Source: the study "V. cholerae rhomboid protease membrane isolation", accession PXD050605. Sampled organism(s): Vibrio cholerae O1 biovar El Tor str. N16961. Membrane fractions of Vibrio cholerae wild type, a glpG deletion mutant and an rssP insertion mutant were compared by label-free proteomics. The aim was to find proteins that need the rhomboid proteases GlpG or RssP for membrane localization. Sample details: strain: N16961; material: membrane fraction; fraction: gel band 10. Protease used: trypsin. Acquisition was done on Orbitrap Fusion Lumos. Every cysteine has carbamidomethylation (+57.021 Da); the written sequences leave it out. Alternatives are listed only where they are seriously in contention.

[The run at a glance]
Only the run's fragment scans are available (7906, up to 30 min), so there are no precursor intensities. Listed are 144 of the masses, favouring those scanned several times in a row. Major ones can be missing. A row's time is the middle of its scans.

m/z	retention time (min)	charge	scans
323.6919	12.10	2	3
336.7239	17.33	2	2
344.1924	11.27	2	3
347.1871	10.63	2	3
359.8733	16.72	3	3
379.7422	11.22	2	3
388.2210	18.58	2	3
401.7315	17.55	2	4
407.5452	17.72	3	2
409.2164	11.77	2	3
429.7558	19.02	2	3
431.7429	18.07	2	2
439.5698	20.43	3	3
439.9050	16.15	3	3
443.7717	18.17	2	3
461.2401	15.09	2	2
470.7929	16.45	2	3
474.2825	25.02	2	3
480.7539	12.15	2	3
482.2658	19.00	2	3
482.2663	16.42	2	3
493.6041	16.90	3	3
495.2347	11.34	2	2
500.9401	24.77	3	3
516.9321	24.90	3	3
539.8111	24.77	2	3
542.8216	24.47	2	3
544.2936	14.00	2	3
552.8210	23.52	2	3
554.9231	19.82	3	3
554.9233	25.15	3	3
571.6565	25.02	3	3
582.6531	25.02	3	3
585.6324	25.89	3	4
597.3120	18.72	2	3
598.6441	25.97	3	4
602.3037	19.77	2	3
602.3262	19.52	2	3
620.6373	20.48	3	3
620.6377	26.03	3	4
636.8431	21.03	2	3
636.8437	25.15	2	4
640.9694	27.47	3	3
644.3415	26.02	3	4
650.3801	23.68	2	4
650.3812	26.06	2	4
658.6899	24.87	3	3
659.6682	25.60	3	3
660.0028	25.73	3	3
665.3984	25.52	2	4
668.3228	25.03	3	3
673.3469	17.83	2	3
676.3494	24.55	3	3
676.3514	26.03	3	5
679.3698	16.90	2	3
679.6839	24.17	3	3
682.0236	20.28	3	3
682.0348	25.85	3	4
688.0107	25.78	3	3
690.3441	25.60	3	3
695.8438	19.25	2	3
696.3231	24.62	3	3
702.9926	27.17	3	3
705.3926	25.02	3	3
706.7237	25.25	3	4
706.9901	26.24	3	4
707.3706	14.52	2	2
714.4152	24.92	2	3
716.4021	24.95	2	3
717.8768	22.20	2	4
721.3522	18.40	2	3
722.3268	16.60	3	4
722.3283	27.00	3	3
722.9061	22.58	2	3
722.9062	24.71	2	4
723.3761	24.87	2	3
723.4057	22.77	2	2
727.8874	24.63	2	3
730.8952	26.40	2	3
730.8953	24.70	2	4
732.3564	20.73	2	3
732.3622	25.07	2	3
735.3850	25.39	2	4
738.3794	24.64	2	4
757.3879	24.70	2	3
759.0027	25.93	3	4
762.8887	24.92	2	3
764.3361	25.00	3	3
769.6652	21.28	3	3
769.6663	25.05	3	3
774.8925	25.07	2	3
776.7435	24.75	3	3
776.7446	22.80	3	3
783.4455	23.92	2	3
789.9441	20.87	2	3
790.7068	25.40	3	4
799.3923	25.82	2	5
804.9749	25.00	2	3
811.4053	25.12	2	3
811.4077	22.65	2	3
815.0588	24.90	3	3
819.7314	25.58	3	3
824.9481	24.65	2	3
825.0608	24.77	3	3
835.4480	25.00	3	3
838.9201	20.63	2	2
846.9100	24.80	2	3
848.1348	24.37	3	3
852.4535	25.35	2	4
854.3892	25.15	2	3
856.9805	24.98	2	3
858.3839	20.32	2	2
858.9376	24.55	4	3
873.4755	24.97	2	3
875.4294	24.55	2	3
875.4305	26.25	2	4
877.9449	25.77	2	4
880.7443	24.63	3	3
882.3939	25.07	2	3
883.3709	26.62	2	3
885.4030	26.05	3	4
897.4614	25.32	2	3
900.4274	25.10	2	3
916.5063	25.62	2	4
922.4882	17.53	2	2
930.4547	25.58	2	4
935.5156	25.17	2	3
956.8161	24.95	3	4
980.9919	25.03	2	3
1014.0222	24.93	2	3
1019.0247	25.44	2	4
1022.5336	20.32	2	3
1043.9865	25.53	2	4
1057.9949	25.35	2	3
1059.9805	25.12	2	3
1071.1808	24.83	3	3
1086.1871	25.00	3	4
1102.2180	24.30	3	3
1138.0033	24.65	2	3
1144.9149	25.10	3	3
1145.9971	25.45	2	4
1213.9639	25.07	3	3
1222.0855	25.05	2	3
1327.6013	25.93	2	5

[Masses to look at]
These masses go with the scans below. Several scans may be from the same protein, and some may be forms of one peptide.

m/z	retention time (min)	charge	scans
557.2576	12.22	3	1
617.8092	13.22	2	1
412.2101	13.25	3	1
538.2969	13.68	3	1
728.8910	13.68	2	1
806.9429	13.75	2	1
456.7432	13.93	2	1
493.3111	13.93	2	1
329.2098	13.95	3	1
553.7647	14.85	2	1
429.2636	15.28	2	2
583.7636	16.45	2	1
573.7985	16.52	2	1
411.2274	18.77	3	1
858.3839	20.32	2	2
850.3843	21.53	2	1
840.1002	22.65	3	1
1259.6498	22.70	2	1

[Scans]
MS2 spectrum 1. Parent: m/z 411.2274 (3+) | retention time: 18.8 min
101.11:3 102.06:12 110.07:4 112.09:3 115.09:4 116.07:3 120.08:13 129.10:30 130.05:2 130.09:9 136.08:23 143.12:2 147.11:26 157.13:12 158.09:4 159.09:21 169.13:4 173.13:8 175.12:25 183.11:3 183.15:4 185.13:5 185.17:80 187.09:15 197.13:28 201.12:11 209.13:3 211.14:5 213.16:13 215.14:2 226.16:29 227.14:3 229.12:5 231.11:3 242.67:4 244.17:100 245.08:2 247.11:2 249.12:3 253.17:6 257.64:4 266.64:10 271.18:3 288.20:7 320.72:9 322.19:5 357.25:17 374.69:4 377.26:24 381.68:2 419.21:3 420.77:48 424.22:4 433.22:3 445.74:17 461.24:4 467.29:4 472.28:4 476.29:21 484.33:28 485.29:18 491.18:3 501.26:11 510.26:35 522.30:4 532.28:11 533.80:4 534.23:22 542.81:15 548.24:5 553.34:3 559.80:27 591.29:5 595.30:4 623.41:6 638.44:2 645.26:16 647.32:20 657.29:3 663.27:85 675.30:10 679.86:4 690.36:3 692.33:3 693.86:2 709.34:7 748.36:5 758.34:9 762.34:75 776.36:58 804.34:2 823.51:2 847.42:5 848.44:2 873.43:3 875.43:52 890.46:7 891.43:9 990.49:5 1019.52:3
What each peak is: 244.17 y2, 185.17 a2, 875.43 b7, 510.26 y8 2+, 129.10 y1-H2O, 226.16 y2-H2O, 559.80 y9 2+, 147.11 y1, 534.23 internal FRDD, 445.74 y7 2+, 357.25 y3, 120.08 F immonium, 213.16 b2, 102.06 E immonium, 501.26 y8-H2O 2+, 130.09 y1-NH3, 472.28 y4, 1019.52 y8, 101.11 K immonium, 112.09 R-NH3 immonium, 419.21 internal FRD, 227.14 y2-NH3, 433.22 internal EFR
Proposed peptides: {"LVEFRDDLPK": "near certain, 99%"}
Protein: Long-chain-fatty-acid--CoA ligase (VC_1985, Q9KQL3)

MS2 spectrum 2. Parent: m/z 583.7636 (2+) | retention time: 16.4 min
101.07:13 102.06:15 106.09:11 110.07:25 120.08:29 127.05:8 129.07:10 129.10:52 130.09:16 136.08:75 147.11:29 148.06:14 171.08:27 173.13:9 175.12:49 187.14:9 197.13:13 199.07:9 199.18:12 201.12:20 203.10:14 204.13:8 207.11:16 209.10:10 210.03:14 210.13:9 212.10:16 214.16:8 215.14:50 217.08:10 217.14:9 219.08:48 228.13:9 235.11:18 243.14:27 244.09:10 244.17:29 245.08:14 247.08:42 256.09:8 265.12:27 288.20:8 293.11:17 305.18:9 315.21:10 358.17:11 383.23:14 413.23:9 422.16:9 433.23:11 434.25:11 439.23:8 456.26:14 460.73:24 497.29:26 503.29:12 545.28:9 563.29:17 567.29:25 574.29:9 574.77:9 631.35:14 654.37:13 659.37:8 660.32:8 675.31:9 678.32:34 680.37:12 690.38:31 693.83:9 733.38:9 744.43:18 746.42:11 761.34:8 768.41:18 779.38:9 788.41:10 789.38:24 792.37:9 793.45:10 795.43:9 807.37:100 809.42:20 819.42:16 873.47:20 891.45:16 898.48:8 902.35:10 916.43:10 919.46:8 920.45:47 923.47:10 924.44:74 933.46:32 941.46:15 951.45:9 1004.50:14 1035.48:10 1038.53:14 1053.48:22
What each peak is: 807.37 y6, 129.10 y1-H2O, 219.08 a2, 920.45 y7, 247.08 b2, 678.32 y5, 147.11 y1, 460.73 y7 2+, 563.29 y4, 130.09 y1-NH3, 102.06 E immonium, 434.25 y3, 660.32 y5-H2O
Proposed peptides: {"DMIEDEMRK": "near certain, 99%"}
Protein: LPS-assembly lipoprotein LptE (lptE, Q9KTE8)

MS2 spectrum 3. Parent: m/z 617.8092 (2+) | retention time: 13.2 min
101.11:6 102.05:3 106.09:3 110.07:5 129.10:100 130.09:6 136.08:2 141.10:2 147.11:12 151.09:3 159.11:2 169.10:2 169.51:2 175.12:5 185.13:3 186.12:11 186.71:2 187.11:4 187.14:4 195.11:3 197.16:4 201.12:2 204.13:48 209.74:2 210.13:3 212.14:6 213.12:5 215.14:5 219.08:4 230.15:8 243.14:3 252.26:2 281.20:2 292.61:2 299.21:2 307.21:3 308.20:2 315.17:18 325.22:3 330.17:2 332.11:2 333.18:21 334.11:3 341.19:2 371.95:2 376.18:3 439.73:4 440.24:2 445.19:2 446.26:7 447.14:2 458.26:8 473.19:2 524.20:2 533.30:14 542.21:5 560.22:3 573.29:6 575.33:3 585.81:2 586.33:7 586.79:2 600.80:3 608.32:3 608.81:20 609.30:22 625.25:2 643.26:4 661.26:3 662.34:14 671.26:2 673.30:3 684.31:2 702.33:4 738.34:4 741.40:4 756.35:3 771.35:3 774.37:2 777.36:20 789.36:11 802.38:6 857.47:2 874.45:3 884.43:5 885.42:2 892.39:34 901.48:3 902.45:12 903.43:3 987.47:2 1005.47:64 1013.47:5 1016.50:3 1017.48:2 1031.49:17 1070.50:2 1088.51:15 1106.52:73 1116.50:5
What each peak is: 129.10 y1-H2O, 1106.52 y10, 1005.47 y9, 204.13 y2, 892.39 y8, 609.30 parent-NH3 2+, 333.18 y3, 608.81 parent-H2O 2+, 777.36 y7, 315.17 y3-H2O, 1031.49 b9, 1088.51 b10, 662.34 y6, 533.30 y5, 902.45 b8, 147.11 y1, 186.12 y2-H2O, 789.36 b7, 230.15 b2, 458.26 b4, 446.26 y4, 101.11 a1, 573.29 b5, 212.14 b2-H2O, 130.09 y1-NH3, 213.12 b2-NH3, 1013.47 b9-H2O, 884.43 b8-H2O, 215.14 internal TL, 187.11 y2-NH3, 187.14 internal TL-CO, 702.33 b6, 102.05 E immonium, 243.14 internal IE, 874.45 a8, 325.22 b3-H2O, 771.35 b7-H2O, 473.19 internal LDDE, 1070.50 b10-H2O, 987.47 y9-H2O, 330.17 internal TLD, 885.42 b8-NH3, 684.31 b6-H2O, 201.12 internal SI, 447.14 internal DDES, 445.19 internal TLDD
Proposed peptides: {"KTLDDESIEGK": "near certain, 99%"}
Protein: LPS-assembly lipoprotein LptE (lptE, Q9KTE8)

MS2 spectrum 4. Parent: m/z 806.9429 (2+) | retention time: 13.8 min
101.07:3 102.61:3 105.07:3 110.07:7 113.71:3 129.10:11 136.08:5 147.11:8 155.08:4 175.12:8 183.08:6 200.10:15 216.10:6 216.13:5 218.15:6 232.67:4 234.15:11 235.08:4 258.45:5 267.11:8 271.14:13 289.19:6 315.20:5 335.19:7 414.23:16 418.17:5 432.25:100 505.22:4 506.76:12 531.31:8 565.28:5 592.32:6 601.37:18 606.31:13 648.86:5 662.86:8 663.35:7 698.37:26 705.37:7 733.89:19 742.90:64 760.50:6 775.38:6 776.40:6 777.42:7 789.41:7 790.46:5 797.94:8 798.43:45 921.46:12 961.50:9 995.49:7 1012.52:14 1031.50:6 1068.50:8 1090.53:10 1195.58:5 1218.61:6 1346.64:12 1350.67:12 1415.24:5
What each peak is: 798.43 parent-NH3 2+, 698.37 b12 2+, 733.89 b13 2+, 601.37 y6, 1012.52 b8, 606.31 b10 2+, 506.76 b8 2+, 129.10 y1-H2O, 147.11 y1, 797.94 parent-H2O 2+, 662.86 b11 2+, 995.49 b8-NH3, 289.19 y3, 218.15 y2, 101.07 Q immonium
Proposed peptides: {"RVLREENDAQLAAK": "very likely, 90%"}
Protein: Long-chain-fatty-acid--CoA ligase (VC_1985, Q9KQL3)

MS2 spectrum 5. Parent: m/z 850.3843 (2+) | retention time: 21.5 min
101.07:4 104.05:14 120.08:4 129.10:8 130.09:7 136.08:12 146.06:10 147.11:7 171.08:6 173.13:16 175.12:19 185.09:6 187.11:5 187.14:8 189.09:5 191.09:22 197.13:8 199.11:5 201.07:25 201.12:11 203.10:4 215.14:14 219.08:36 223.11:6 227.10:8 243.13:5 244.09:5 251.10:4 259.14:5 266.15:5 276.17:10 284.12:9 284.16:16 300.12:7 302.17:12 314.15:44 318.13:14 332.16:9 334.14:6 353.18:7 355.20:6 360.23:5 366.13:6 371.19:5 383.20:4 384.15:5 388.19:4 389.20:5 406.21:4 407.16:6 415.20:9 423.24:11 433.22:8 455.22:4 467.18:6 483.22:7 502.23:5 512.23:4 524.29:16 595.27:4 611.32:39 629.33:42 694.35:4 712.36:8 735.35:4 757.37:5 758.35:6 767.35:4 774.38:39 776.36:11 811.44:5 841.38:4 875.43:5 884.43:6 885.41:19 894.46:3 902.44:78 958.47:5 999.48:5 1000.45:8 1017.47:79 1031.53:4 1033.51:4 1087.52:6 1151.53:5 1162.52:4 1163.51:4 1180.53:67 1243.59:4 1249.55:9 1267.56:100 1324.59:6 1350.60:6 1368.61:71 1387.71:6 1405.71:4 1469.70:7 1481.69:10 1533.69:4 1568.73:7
What each peak is: 1267.56 y10, 1017.47 y8, 902.44 y7, 1368.61 y11, 1180.53 y9, 314.15 b3-H2O, 774.38 y6, 611.32 y5, 219.08 b2, 201.07 b2-H2O, 191.09 a2, 175.12 y1, 885.41 y7-NH3, 284.16 internal SLT-H2O, 173.13 internal SL-CO, 524.29 y4, 215.14 internal LT, 104.05 M immonium, 136.08 Y immonium, 302.17 internal SLT, 776.36 y13-NH3 2+, 201.12 internal SL, 423.24 y3, 1481.69 y12, 276.17 y2, 1249.55 y10-H2O, 332.16 b3, 415.20 b4-H2O, 187.14 internal LT-CO, 433.22 b4, 1000.45 y8-NH3, 197.13 internal LT-H2O, 1568.73 y13, 171.08 internal TS-H2O, 223.11 internal SY-CO, 366.13 internal SYD, 884.43 y7-H2O, 467.18 internal TSYD, 407.16 internal YDQ, 1350.60 y11-H2O, 244.09 internal DQ, 389.20 internal SLTS, 189.09 internal TS, 502.23 b5-H2O, 259.14 y2-NH3, 1163.51 y9-H2O isotope, 101.07 Q immonium, 841.38 parent-H2O 2+, 120.08 F immonium, 1162.52 y9-H2O, 251.10 internal SY, 406.21 y3-NH3
Proposed peptides: {"MSLTSYDQYSTFTR": "near certain, 99%"}
Protein: LPS-assembly lipoprotein LptE (lptE, Q9KTE8)
Probable co-eluting peptide: TTDVTGSIELPEGVEM(ox)VM(ox)PGDNVK (3+), giving 147.11 y1, 203.10 b2, 318.13 b3, 360.23 y3, 629.33 y6, 875.43 y8, 1533.69 y14

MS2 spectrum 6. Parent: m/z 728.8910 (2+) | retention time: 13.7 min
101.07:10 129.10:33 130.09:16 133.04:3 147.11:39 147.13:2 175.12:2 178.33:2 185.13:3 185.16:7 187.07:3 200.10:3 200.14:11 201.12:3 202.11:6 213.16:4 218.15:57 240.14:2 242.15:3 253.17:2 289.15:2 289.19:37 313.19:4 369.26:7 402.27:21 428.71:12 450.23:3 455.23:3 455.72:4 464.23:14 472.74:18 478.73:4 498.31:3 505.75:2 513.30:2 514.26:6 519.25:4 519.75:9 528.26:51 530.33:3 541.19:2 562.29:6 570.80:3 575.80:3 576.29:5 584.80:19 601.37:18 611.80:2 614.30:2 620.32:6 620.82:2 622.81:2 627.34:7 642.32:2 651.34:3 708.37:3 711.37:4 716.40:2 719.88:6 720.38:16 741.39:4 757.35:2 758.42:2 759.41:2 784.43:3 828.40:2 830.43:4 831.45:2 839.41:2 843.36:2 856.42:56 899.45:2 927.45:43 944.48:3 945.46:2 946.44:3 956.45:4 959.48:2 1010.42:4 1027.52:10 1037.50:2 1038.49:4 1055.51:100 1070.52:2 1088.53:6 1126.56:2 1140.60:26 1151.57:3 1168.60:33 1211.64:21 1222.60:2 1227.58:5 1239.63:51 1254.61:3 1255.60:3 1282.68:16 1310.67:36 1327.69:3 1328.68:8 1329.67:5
Relative to scan 4, the neutral mass is about 156.10 Da lighter. Recurring here: that scan's y1, y2, y3 and y6. Shifted by that mass, divided by the ion's charge: that scan's b8 to 856.42 (b7 here), b8 2+ to 428.71 (b7 2+ here), b10 2+ to 528.26 (b9 2+ here), b11 2+ to 584.80 (b10 2+ here), b12 2+ to 620.32 (b11 2+ here).
What each peak is: 1055.51 b9, 218.15 y2, 856.42 b7, 1239.63 b11, 528.26 b9 2+, 927.45 b8, 147.11 y1, 289.19 y3, 1310.67 b12, 129.10 y1-H2O, 1168.60 b10, 1140.60 a10, 1211.64 a11, 402.27 y4, 584.80 b10 2+, 601.37 y6, 720.38 parent-NH3 2+, 130.09 y1-NH3, 1282.68 a12, 464.23 b8 2+, 428.71 b7 2+, 200.14 y2-H2O, 1027.52 a9, 101.07 Q immonium, 519.75 b9-NH3 2+, 369.26 b3, 627.34 b5, 185.16 a2, 1088.53 y10, 719.88 parent-H2O 2+, 620.32 b11 2+, 576.29 b10-NH3 2+, 519.25 b9-H2O 2+, 313.19 internal AQL, 1038.49 b9-NH3, 741.39 b6, 213.16 b2, 200.10 internal AQ, 530.33 y5, 185.13 internal LA, 455.23 b8-H2O 2+, 575.80 b10-H2O 2+, 187.07 internal DA, 201.12 y2-NH3, 1151.57 b10-NH3, 242.15 internal QL, 498.31 b4, 1037.50 b9-H2O, 1222.60 b11-NH3, 614.30 y11-NH3 2+, 1070.52 y10-H2O, 513.30 y5-NH3, 622.81 y11 2+, 611.80 b11-NH3 2+, 899.45 a8, 959.48 y9, 716.40 y7
Proposed peptides: {"VLREENDAQLAAK": "near certain, 99%"}
Protein: Long-chain-fatty-acid--CoA ligase (VC_1985, Q9KQL3)

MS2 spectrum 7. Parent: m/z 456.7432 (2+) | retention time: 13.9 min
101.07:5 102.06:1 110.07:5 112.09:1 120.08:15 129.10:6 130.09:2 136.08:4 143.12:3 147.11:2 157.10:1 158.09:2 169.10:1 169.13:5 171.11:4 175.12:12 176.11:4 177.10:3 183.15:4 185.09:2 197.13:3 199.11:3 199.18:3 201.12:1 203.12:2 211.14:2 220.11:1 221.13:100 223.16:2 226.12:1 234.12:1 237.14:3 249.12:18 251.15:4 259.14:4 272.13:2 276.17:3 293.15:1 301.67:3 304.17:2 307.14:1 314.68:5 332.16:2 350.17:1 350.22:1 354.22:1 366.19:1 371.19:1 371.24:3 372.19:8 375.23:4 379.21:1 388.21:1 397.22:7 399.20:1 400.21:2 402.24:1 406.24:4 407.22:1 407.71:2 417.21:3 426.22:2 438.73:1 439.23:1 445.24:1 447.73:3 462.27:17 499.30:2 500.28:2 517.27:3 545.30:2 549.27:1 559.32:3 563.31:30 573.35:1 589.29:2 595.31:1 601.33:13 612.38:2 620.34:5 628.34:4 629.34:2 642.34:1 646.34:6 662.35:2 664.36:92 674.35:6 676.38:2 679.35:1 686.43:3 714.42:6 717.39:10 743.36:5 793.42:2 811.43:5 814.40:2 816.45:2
What each peak is: 221.13 a2, 664.36 y6, 563.31 y5, 249.12 b2, 462.27 y4, 120.08 F immonium, 175.12 y1, 397.22 y7-H2O 2+, 811.43 y7, 375.23 y3, 259.14 y2-NH3, 447.73 parent-H2O 2+, 276.17 y2, 793.42 y7-H2O, 158.09 y1-NH3, 545.30 y5-H2O, 332.16 b3-H2O, 350.17 b3, 445.24 y4-NH3, 201.12 internal VT, 112.09 R-NH3 immonium
Proposed peptides: {"TFTTSVTR": "near certain, 99%"}
Protein: LPS-assembly lipoprotein LptE (lptE, Q9KTE8)

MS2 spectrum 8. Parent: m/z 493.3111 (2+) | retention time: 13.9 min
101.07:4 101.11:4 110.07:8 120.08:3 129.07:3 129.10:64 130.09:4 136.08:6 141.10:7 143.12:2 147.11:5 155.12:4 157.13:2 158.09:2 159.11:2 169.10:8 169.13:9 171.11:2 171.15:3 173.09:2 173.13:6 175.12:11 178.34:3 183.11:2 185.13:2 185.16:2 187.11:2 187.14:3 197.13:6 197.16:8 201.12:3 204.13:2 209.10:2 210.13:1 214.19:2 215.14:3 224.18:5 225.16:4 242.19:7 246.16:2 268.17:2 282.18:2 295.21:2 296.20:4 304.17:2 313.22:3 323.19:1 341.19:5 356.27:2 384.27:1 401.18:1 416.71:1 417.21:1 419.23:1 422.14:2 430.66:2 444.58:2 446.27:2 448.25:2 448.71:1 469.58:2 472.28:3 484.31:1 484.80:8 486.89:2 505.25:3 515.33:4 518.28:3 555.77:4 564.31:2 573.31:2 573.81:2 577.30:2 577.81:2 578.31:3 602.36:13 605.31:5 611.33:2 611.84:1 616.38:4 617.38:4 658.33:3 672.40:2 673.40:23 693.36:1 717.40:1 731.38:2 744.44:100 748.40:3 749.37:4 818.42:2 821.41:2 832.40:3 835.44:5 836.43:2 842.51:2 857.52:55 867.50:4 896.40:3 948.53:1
What each peak is: 744.44 y7, 857.52 y8, 673.40 y6, 602.36 y5, 175.12 y1, 484.80 parent-NH3 2+, 242.19 b2, 224.18 b2-H2O, 101.07 Q immonium, 101.11 a1, 296.20 b3-NH3, 225.16 b2-NH3, 515.33 y4, 313.22 b3, 214.19 a2, 295.21 b3-H2O, 157.13 internal LA-CO, 185.13 internal LA, 158.09 y1-NH3, 484.31 parent-H2O 2+
Proposed peptides: {"KLAASQIVR": "near certain, 99%"}
Protein: LPS-assembly lipoprotein LptE (lptE, Q9KTE8)

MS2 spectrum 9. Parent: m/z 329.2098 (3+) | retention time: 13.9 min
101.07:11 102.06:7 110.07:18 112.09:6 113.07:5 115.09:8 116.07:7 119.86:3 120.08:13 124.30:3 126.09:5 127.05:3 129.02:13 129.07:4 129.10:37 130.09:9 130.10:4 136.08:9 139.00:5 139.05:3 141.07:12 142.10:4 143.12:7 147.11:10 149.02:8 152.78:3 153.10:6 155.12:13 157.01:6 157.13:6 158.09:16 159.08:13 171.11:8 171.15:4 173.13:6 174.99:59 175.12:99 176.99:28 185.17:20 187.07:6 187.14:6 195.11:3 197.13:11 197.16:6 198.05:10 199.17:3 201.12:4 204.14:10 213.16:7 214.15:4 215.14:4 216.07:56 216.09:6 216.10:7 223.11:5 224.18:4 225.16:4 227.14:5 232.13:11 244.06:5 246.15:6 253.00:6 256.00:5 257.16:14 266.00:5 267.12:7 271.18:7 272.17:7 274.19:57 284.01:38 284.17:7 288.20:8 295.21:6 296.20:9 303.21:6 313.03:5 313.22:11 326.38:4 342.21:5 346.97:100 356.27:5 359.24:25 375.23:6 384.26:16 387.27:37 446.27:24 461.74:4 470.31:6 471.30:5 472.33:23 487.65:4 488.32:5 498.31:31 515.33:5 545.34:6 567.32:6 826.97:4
The same neutral mass as scan 8, in a different charge state and at about the same time. Recurring here: that scan's b3, y1 and y4.
What each peak is: 175.12 y1, 274.19 y2, 387.27 y3, 498.31 y4-NH3, 384.26 b4, 158.09 y1-NH3, 257.16 y2-NH3, 101.07 Q immonium, 313.22 b3, 296.20 b3-NH3, 295.21 b3-H2O, 112.09 R-NH3 immonium, 227.14 b5-H2O 2+, 471.30 b5, 515.33 y4, 356.27 a4, 224.18 b2-H2O, 225.16 b2-NH3
Proposed peptides: {"KLAASQIVR": "near certain, 99%"}
Protein: LPS-assembly lipoprotein LptE (lptE, Q9KTE8)

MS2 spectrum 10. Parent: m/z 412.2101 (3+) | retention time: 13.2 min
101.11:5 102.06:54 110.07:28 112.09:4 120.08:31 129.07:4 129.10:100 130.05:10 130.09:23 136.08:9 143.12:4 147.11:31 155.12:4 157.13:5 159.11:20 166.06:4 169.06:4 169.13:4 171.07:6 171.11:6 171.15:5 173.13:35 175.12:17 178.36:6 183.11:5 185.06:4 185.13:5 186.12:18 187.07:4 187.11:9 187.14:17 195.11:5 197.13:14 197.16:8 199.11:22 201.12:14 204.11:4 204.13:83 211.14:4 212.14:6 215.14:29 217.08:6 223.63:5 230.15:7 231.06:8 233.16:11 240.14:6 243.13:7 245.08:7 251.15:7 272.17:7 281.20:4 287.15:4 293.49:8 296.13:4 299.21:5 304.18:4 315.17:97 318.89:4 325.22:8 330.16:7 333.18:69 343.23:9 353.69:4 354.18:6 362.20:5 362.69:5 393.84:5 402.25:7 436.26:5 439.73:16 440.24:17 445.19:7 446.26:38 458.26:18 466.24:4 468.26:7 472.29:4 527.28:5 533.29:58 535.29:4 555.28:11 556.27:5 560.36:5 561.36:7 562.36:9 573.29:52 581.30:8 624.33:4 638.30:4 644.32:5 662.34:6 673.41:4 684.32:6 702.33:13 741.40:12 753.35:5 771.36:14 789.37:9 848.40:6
The same neutral mass as scan 3, at another charge and at about the same time. Recurring here: scan 3's b6, b7, y1, y2, y3, y4, y5 and y6.
What each peak is: 129.10 y1-H2O, 315.17 y3-H2O, 204.13 y2, 333.18 y3, 533.29 y5, 102.06 E immonium, 573.29 b5, 446.26 y4, 173.13 internal SI-CO, 147.11 y1, 215.14 internal TL, 130.09 y1-NH3, 458.26 b4, 186.12 y2-H2O, 187.14 internal TL-CO, 771.36 b7-H2O, 197.13 internal TL-H2O, 201.12 internal SI, 702.33 b6, 555.28 b5-H2O, 187.11 y2-NH3, 343.23 b3, 789.37 b7, 325.22 b3-H2O, 231.06 internal DD, 245.08 internal DE, 445.19 internal TLDD, 330.16 internal TLD, 230.15 b2, 243.13 internal IE, 212.14 b2-H2O, 662.34 y6, 684.32 b6-H2O, 217.08 internal ES, 183.11 internal SI-H2O, 101.11 a1, 223.63 y4 2+, 187.07 internal EG, 287.15 b5 2+, 169.06 internal EG-H2O
Proposed peptides: {"KTLDDESIEGK": "near certain, 99%"}
Protein: LPS-assembly lipoprotein LptE (lptE, Q9KTE8)

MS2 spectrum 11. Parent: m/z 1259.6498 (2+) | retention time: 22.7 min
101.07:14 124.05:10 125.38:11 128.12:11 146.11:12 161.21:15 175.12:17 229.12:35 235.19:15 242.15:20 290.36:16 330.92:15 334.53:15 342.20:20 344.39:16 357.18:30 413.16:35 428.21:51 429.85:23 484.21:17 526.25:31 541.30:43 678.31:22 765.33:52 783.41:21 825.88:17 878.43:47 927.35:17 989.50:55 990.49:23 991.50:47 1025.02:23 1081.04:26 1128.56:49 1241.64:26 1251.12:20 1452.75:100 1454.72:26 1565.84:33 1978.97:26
What each peak is: 1452.75 y13, 989.50 y18 2+, 765.33 y7, 428.21 internal DLQA, 1128.56 y10, 991.50 y9, 878.43 y8, 541.30 b5, 229.12 b2, 1565.84 y14, 526.25 internal PAEDL, 357.18 internal DLQ, 1241.64 y11, 1025.02 y19 2+, 678.31 y6, 783.41 y14 2+, 1251.12 parent-NH3 2+, 342.20 b3, 242.15 internal LQ, 175.12 y1, 101.07 Q immonium
Proposed peptides: {"IDLQAPAEDLPNLHLLSESTGER": "very likely, 90%"}
Protein: LPS-assembly lipoprotein LptE (lptE, Q9KTE8)

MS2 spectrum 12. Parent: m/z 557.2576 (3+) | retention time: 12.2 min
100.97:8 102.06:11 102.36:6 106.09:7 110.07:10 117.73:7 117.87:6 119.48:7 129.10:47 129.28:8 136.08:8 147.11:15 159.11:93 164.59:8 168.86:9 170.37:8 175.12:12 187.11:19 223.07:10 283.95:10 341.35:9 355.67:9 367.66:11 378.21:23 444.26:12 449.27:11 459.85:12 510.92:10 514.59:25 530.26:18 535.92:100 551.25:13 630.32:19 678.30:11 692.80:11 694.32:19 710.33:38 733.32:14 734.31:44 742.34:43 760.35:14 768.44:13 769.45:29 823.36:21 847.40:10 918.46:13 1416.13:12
What each peak is: 535.92 parent-CH4SO 3+, 159.11 a2, 129.10 y1-H2O, 734.31 b6, 742.34 y11 2+, 710.33 y11-CH4SO 2+, 823.36 y6, 187.11 b2, 630.32 y5-CH4SO, 694.32 y5, 147.11 y1, 733.32 y11-H2O 2+, 551.25 parent-H2O 3+, 102.06 E immonium, 367.66 b6 2+, 847.40 b7
Proposed peptides: {"SVERDM(ox)IEDEM(ox)RK": "very likely, 90%"}
Protein: LPS-assembly lipoprotein LptE (lptE, Q9KTE8)

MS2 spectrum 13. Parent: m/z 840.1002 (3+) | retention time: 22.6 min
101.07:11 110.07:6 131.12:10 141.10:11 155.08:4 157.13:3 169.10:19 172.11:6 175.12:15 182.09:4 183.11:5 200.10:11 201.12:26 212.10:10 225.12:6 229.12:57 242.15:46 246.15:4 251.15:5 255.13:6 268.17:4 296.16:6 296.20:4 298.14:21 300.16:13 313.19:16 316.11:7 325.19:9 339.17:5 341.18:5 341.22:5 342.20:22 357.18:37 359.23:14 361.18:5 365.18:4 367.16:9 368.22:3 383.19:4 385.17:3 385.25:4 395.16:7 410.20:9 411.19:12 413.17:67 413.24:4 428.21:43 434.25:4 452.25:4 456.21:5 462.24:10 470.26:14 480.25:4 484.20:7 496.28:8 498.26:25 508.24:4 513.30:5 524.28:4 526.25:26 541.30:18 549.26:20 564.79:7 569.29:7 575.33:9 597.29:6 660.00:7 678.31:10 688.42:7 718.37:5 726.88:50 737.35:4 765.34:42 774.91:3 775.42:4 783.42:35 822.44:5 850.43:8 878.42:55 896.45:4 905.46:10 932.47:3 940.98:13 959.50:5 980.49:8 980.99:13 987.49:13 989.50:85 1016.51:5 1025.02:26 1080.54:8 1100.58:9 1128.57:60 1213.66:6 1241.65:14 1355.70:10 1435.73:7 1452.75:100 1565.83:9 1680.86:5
Same neutral mass as scan 11, in a different charge state and at about the same time. Recurring here: that scan's y8, y10, y11, y13, y14, y14 2+, y18 2+ and y19 2+.
What each peak is: 1452.75 y13, 989.50 y18 2+, 413.17 internal PAED, 1128.57 y10, 229.12 b2, 878.42 y8, 726.88 y13 2+, 242.15 internal LQ, 428.21 internal DLQA, 765.34 y7, 357.18 internal DLQ, 783.42 y14 2+, 1025.02 y19 2+, 201.12 a2, 526.25 internal PAEDL, 342.20 b3, 298.14 internal PAE, 549.26 y5, 169.10 internal AP, 541.30 b5, 313.19 internal LQA, 175.12 y1, 1241.65 y11, 470.26 b4, 980.99 y18-NH3 2+, 940.98 y17 2+, 141.10 internal AP-CO, 200.10 internal QA, 101.07 Q immonium, 905.46 y16 2+, 678.31 y6, 1355.70 y12, 212.10 internal PN, 575.33 internal PNLHL, 1565.83 y14, 325.19 internal LPN, 980.49 y18-H2O 2+, 1080.54 y20-NH3 2+, 1435.73 y13-NH3, 564.79 y10 2+, 316.11 internal AED, 688.42 internal PNLHLL, 172.11 internal QA-CO, 110.07 H immonium, 1016.51 y19-NH3 2+, 513.30 a5, 1680.86 y15, 361.18 y3, 718.37 y13-NH3 2+, 251.15 internal LH, 896.45 y16-H2O 2+, 452.25 b4-H2O, 524.28 b5-NH3
Proposed peptides: {"IDLQAPAEDLPNLHLLSESTGER": "near certain, 99%"}
Protein: LPS-assembly lipoprotein LptE (lptE, Q9KTE8)

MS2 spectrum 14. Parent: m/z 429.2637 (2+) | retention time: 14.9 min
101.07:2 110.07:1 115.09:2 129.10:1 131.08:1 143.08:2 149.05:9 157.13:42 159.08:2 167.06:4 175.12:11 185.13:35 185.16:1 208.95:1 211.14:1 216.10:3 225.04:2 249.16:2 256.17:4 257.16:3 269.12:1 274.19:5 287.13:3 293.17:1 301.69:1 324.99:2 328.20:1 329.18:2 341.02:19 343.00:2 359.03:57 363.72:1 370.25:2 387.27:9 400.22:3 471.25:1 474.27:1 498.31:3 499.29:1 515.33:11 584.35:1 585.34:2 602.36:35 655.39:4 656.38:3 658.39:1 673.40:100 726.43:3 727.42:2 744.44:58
Relative to scan 9, this peptide measures about 128.09 Da lighter. The peaks in common include that scan's y1, y2, y3 and y4. Moved by the same mass: scan 9's b3 to 185.13 (b2 here), b4 to 256.17 (b3 here).
What each peak is: 673.40 y6, 744.44 y7, 157.13 a2, 185.13 b2, 602.36 y5, 175.12 y1, 515.33 y4, 387.27 y3, 274.19 y2, 655.39 y6-H2O, 256.17 b3, 216.10 internal SQ, 287.13 internal ASQ, 498.31 y4-NH3, 400.22 internal ASQI, 257.16 y2-NH3, 726.43 y7-H2O, 370.25 y3-NH3, 727.42 y7-NH3, 101.07 Q immonium, 159.08 internal AS, 115.09 internal AA-CO, 143.08 internal AA, 585.34 y5-NH3, 329.18 internal SQI, 301.69 y5 2+, 269.12 internal ASQ-H2O, 471.25 b5, 584.35 y5-H2O, 328.20 y6-H2O 2+, 293.17 y5-NH3 2+, 131.08 internal AS-CO, 363.72 y7-H2O 2+
Proposed peptides: {"LAASQIVR": "near certain, 99%"}
Protein: LPS-assembly lipoprotein LptE (lptE, Q9KTE8)

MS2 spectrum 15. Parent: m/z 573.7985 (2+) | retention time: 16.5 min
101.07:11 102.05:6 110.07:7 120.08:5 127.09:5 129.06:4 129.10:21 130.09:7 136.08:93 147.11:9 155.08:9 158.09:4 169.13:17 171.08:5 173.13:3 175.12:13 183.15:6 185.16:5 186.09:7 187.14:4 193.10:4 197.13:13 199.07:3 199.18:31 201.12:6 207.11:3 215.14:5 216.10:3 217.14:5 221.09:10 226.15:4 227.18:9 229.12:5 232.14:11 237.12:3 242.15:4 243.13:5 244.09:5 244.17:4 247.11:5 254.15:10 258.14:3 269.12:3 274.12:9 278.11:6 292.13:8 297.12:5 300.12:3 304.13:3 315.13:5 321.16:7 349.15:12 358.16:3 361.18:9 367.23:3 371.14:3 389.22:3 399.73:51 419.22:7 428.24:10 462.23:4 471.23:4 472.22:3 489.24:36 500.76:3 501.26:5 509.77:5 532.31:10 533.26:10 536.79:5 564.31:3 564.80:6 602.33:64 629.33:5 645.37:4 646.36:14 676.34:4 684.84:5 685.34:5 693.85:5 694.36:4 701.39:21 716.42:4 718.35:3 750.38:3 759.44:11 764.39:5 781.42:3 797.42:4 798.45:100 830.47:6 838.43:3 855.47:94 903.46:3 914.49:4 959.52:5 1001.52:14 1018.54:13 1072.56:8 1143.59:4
What each peak is: 798.45 y7, 855.47 y8, 136.08 Y immonium, 602.33 y5, 399.73 y7 2+, 489.24 y4, 701.39 y6, 169.13 internal PV-CO, 175.12 y1, 1018.54 y9, 197.13 internal PV, 349.15 b4, 232.14 y2, 101.07 a2, 254.15 internal GPV, 428.24 y8 2+, 221.09 internal YG, 274.12 b3-H2O, 155.08 internal GP, 361.18 y3, 292.13 b3, 321.16 a4, 102.05 E immonium, 564.80 parent-H2O 2+, 501.26 y9-NH3 2+, 297.12 internal QEG-H2O, 127.09 internal GP-CO, 509.77 y9 2+, 315.13 internal QEG, 129.06 b2, 158.09 y1-NH3, 242.15 internal LQ, 471.23 y4-H2O, 193.10 internal YG-CO, 500.76 y9-H2O 2+, 367.23 internal GPVL, 472.22 y4-NH3, 781.42 y7-NH3, 838.43 y8-NH3
Proposed peptides: {"GAYGPVLQEGR": "near certain, 99%"}
Protein: Long-chain-fatty-acid--CoA ligase (VC_1985, Q9KQL3)

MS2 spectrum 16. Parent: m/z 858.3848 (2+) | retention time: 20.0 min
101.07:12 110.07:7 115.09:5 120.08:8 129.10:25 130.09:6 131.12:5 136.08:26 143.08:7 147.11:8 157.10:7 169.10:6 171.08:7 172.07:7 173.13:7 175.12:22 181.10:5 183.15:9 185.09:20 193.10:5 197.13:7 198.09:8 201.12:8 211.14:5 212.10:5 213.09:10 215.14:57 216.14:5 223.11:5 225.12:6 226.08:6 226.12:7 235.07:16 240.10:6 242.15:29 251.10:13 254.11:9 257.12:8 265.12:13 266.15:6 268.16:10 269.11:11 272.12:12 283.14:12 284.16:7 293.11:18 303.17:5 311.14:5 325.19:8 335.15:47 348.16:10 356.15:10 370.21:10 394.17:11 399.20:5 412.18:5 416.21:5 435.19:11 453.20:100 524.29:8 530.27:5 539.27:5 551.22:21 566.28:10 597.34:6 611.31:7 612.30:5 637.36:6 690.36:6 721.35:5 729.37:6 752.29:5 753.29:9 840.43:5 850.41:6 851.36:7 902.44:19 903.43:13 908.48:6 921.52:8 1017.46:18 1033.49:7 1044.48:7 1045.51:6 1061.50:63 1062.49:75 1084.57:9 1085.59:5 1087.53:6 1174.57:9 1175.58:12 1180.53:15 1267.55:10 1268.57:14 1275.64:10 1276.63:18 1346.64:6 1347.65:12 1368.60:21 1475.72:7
Against scan 5, the neutral mass is about 16.00 Da heavier. Recurring here: that scan's y1, y4, y5, y7, y8, y9, y10 and y11. Moved by the same mass: that scan's b2 to 235.07, b3 to 348.16.
What each peak is: 136.08 Y immonium, 175.12 y1, 1368.60 y11, 902.44 y7, 1017.46 y8, 235.07 b2, 1180.53 y9, 101.07 Q immonium, 348.16 b3, 1267.55 y10, 524.29 y4, 120.08 F immonium, 171.08 b2-CH4SO, 284.16 b3-CH4SO, 611.31 y5
Proposed peptides: {"M(ox)SLTSYDQYSTFTR": "very likely, 90%"}
Protein: LPS-assembly lipoprotein LptE (lptE, Q9KTE8)

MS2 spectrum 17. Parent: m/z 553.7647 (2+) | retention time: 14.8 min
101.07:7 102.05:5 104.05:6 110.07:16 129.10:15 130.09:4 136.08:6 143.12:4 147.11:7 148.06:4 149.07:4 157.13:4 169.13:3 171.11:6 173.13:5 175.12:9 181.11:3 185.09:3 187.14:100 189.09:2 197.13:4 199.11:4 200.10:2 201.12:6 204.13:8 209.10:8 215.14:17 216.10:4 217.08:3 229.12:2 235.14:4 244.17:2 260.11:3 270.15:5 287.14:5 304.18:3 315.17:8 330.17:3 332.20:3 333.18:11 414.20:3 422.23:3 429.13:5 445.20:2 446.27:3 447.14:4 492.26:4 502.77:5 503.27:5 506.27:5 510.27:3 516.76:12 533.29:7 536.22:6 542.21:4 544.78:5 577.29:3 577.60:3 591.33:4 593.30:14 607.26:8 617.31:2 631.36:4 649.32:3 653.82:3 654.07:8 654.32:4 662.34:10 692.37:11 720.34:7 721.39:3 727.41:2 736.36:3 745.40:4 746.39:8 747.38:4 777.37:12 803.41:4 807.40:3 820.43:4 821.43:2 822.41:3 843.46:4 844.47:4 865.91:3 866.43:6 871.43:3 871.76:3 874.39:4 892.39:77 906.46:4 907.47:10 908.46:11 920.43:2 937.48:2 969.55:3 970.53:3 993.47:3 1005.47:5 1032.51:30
Relative to scan 3, the neutral mass is about 128.09 Da lighter. The peaks in common include scan 3's y2, y3, y4, y5, y6, y7, y8 and y9. Moved by the same mass: that scan's b4 to 330.17 (b3 here), b5 to 445.20 (b4 here).
What each peak is: 187.14 a2, 892.39 y8, 215.14 b2, 129.10 y1-H2O, 777.37 y7, 333.18 y3, 662.34 y6, 315.17 y3-H2O, 204.13 y2, 147.11 y1, 533.29 y5, 102.05 E immonium, 1005.47 y9, 447.14 internal DDES, 197.13 b2-H2O, 130.09 y1-NH3, 874.39 y8-H2O, 330.17 b3, 446.27 y4, 445.20 b4
Proposed peptides: {"TLDDESIEGK": "near certain, 99%"}
Protein: LPS-assembly lipoprotein LptE (lptE, Q9KTE8)

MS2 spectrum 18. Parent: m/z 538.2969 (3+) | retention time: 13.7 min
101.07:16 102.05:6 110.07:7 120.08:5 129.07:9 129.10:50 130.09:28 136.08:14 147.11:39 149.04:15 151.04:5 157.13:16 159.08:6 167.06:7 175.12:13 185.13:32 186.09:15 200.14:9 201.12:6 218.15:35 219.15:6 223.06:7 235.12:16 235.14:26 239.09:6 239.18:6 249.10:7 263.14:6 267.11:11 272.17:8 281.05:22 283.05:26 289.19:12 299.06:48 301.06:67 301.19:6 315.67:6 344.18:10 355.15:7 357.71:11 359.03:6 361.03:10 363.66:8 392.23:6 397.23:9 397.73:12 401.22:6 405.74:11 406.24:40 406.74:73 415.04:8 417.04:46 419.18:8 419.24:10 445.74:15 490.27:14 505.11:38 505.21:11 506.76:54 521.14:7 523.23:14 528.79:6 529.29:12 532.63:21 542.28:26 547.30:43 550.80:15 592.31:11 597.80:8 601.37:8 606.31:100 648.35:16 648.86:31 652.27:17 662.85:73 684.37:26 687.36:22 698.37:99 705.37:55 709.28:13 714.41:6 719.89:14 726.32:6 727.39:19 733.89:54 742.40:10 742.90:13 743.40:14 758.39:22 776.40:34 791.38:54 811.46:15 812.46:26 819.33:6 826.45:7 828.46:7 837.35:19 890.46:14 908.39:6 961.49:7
The same neutral mass as scan 4, in a different charge state and at about the same time. Recurring here: scan 4's b10 2+, b11 2+, b12 2+, b13 2+, y1, y2, y3 and y6.
What each peak is: 606.31 b10 2+, 698.37 b12 2+, 662.85 b11 2+, 733.89 b13 2+, 506.76 b8 2+, 129.10 y1-H2O, 147.11 y1, 218.15 y2, 130.09 y1-NH3, 542.28 b9 2+, 532.63 parent-NH3 3+, 101.07 Q immonium, 719.89 y13-H2O 2+, 289.19 y3, 200.14 y2-H2O, 601.37 y6, 597.80 b10-NH3 2+, 301.19 y6 2+, 201.12 y2-NH3, 102.05 E immonium, 392.23 b6 2+, 120.08 b2-NH3 2+
Proposed peptides: {"RVLREENDAQLAAK": "near certain, 99%"}
Protein: Long-chain-fatty-acid--CoA ligase (VC_1985, Q9KQL3)

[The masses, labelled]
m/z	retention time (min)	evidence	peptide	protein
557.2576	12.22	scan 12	SVERDM(ox)IEDEM(ox)RK	lptE
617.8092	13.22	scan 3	KTLDDESIEGK	lptE
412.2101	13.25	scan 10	KTLDDESIEGK	lptE
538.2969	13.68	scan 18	RVLREENDAQLAAK	Long-chain-fatty-acid--CoA ligase (Q9KQL3)
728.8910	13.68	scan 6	VLREENDAQLAAK	Long-chain-fatty-acid--CoA ligase (Q9KQL3)
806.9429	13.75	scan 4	RVLREENDAQLAAK	Long-chain-fatty-acid--CoA ligase (Q9KQL3)
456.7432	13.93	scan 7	TFTTSVTR	lptE
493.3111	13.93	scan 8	KLAASQIVR	lptE
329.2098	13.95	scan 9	KLAASQIVR	lptE
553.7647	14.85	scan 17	TLDDESIEGK	lptE
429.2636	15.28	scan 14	LAASQIVR	lptE
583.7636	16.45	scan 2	DMIEDEMRK	lptE
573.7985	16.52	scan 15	GAYGPVLQEGR	Long-chain-fatty-acid--CoA ligase (Q9KQL3)
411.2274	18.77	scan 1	LVEFRDDLPK	Long-chain-fatty-acid--CoA ligase (Q9KQL3)
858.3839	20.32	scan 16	M(ox)SLTSYDQYSTFTR	lptE
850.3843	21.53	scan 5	MSLTSYDQYSTFTR	lptE
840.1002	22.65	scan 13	IDLQAPAEDLPNLHLLSESTGER	lptE
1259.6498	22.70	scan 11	IDLQAPAEDLPNLHLLSESTGER	lptE

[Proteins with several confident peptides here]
- Scans 1, 4, 6, 15 and 18: 4 peptides of Long-chain-fatty-acid--CoA ligase (VC_1985, Q9KQL3). These scans cover residues 240-250, 530-539 and 548-561 of its 566 residues.
- Scans 2, 3, 5, 7, 8, 9, 10, 11, 12, 13, 14, 16 and 17: 9 peptides of LPS-assembly lipoprotein LptE (lptE, Q9KTE8). These scans cover residues 50-63, 74-96, 128-135, 148-168 and 180-190 of its 213 residues.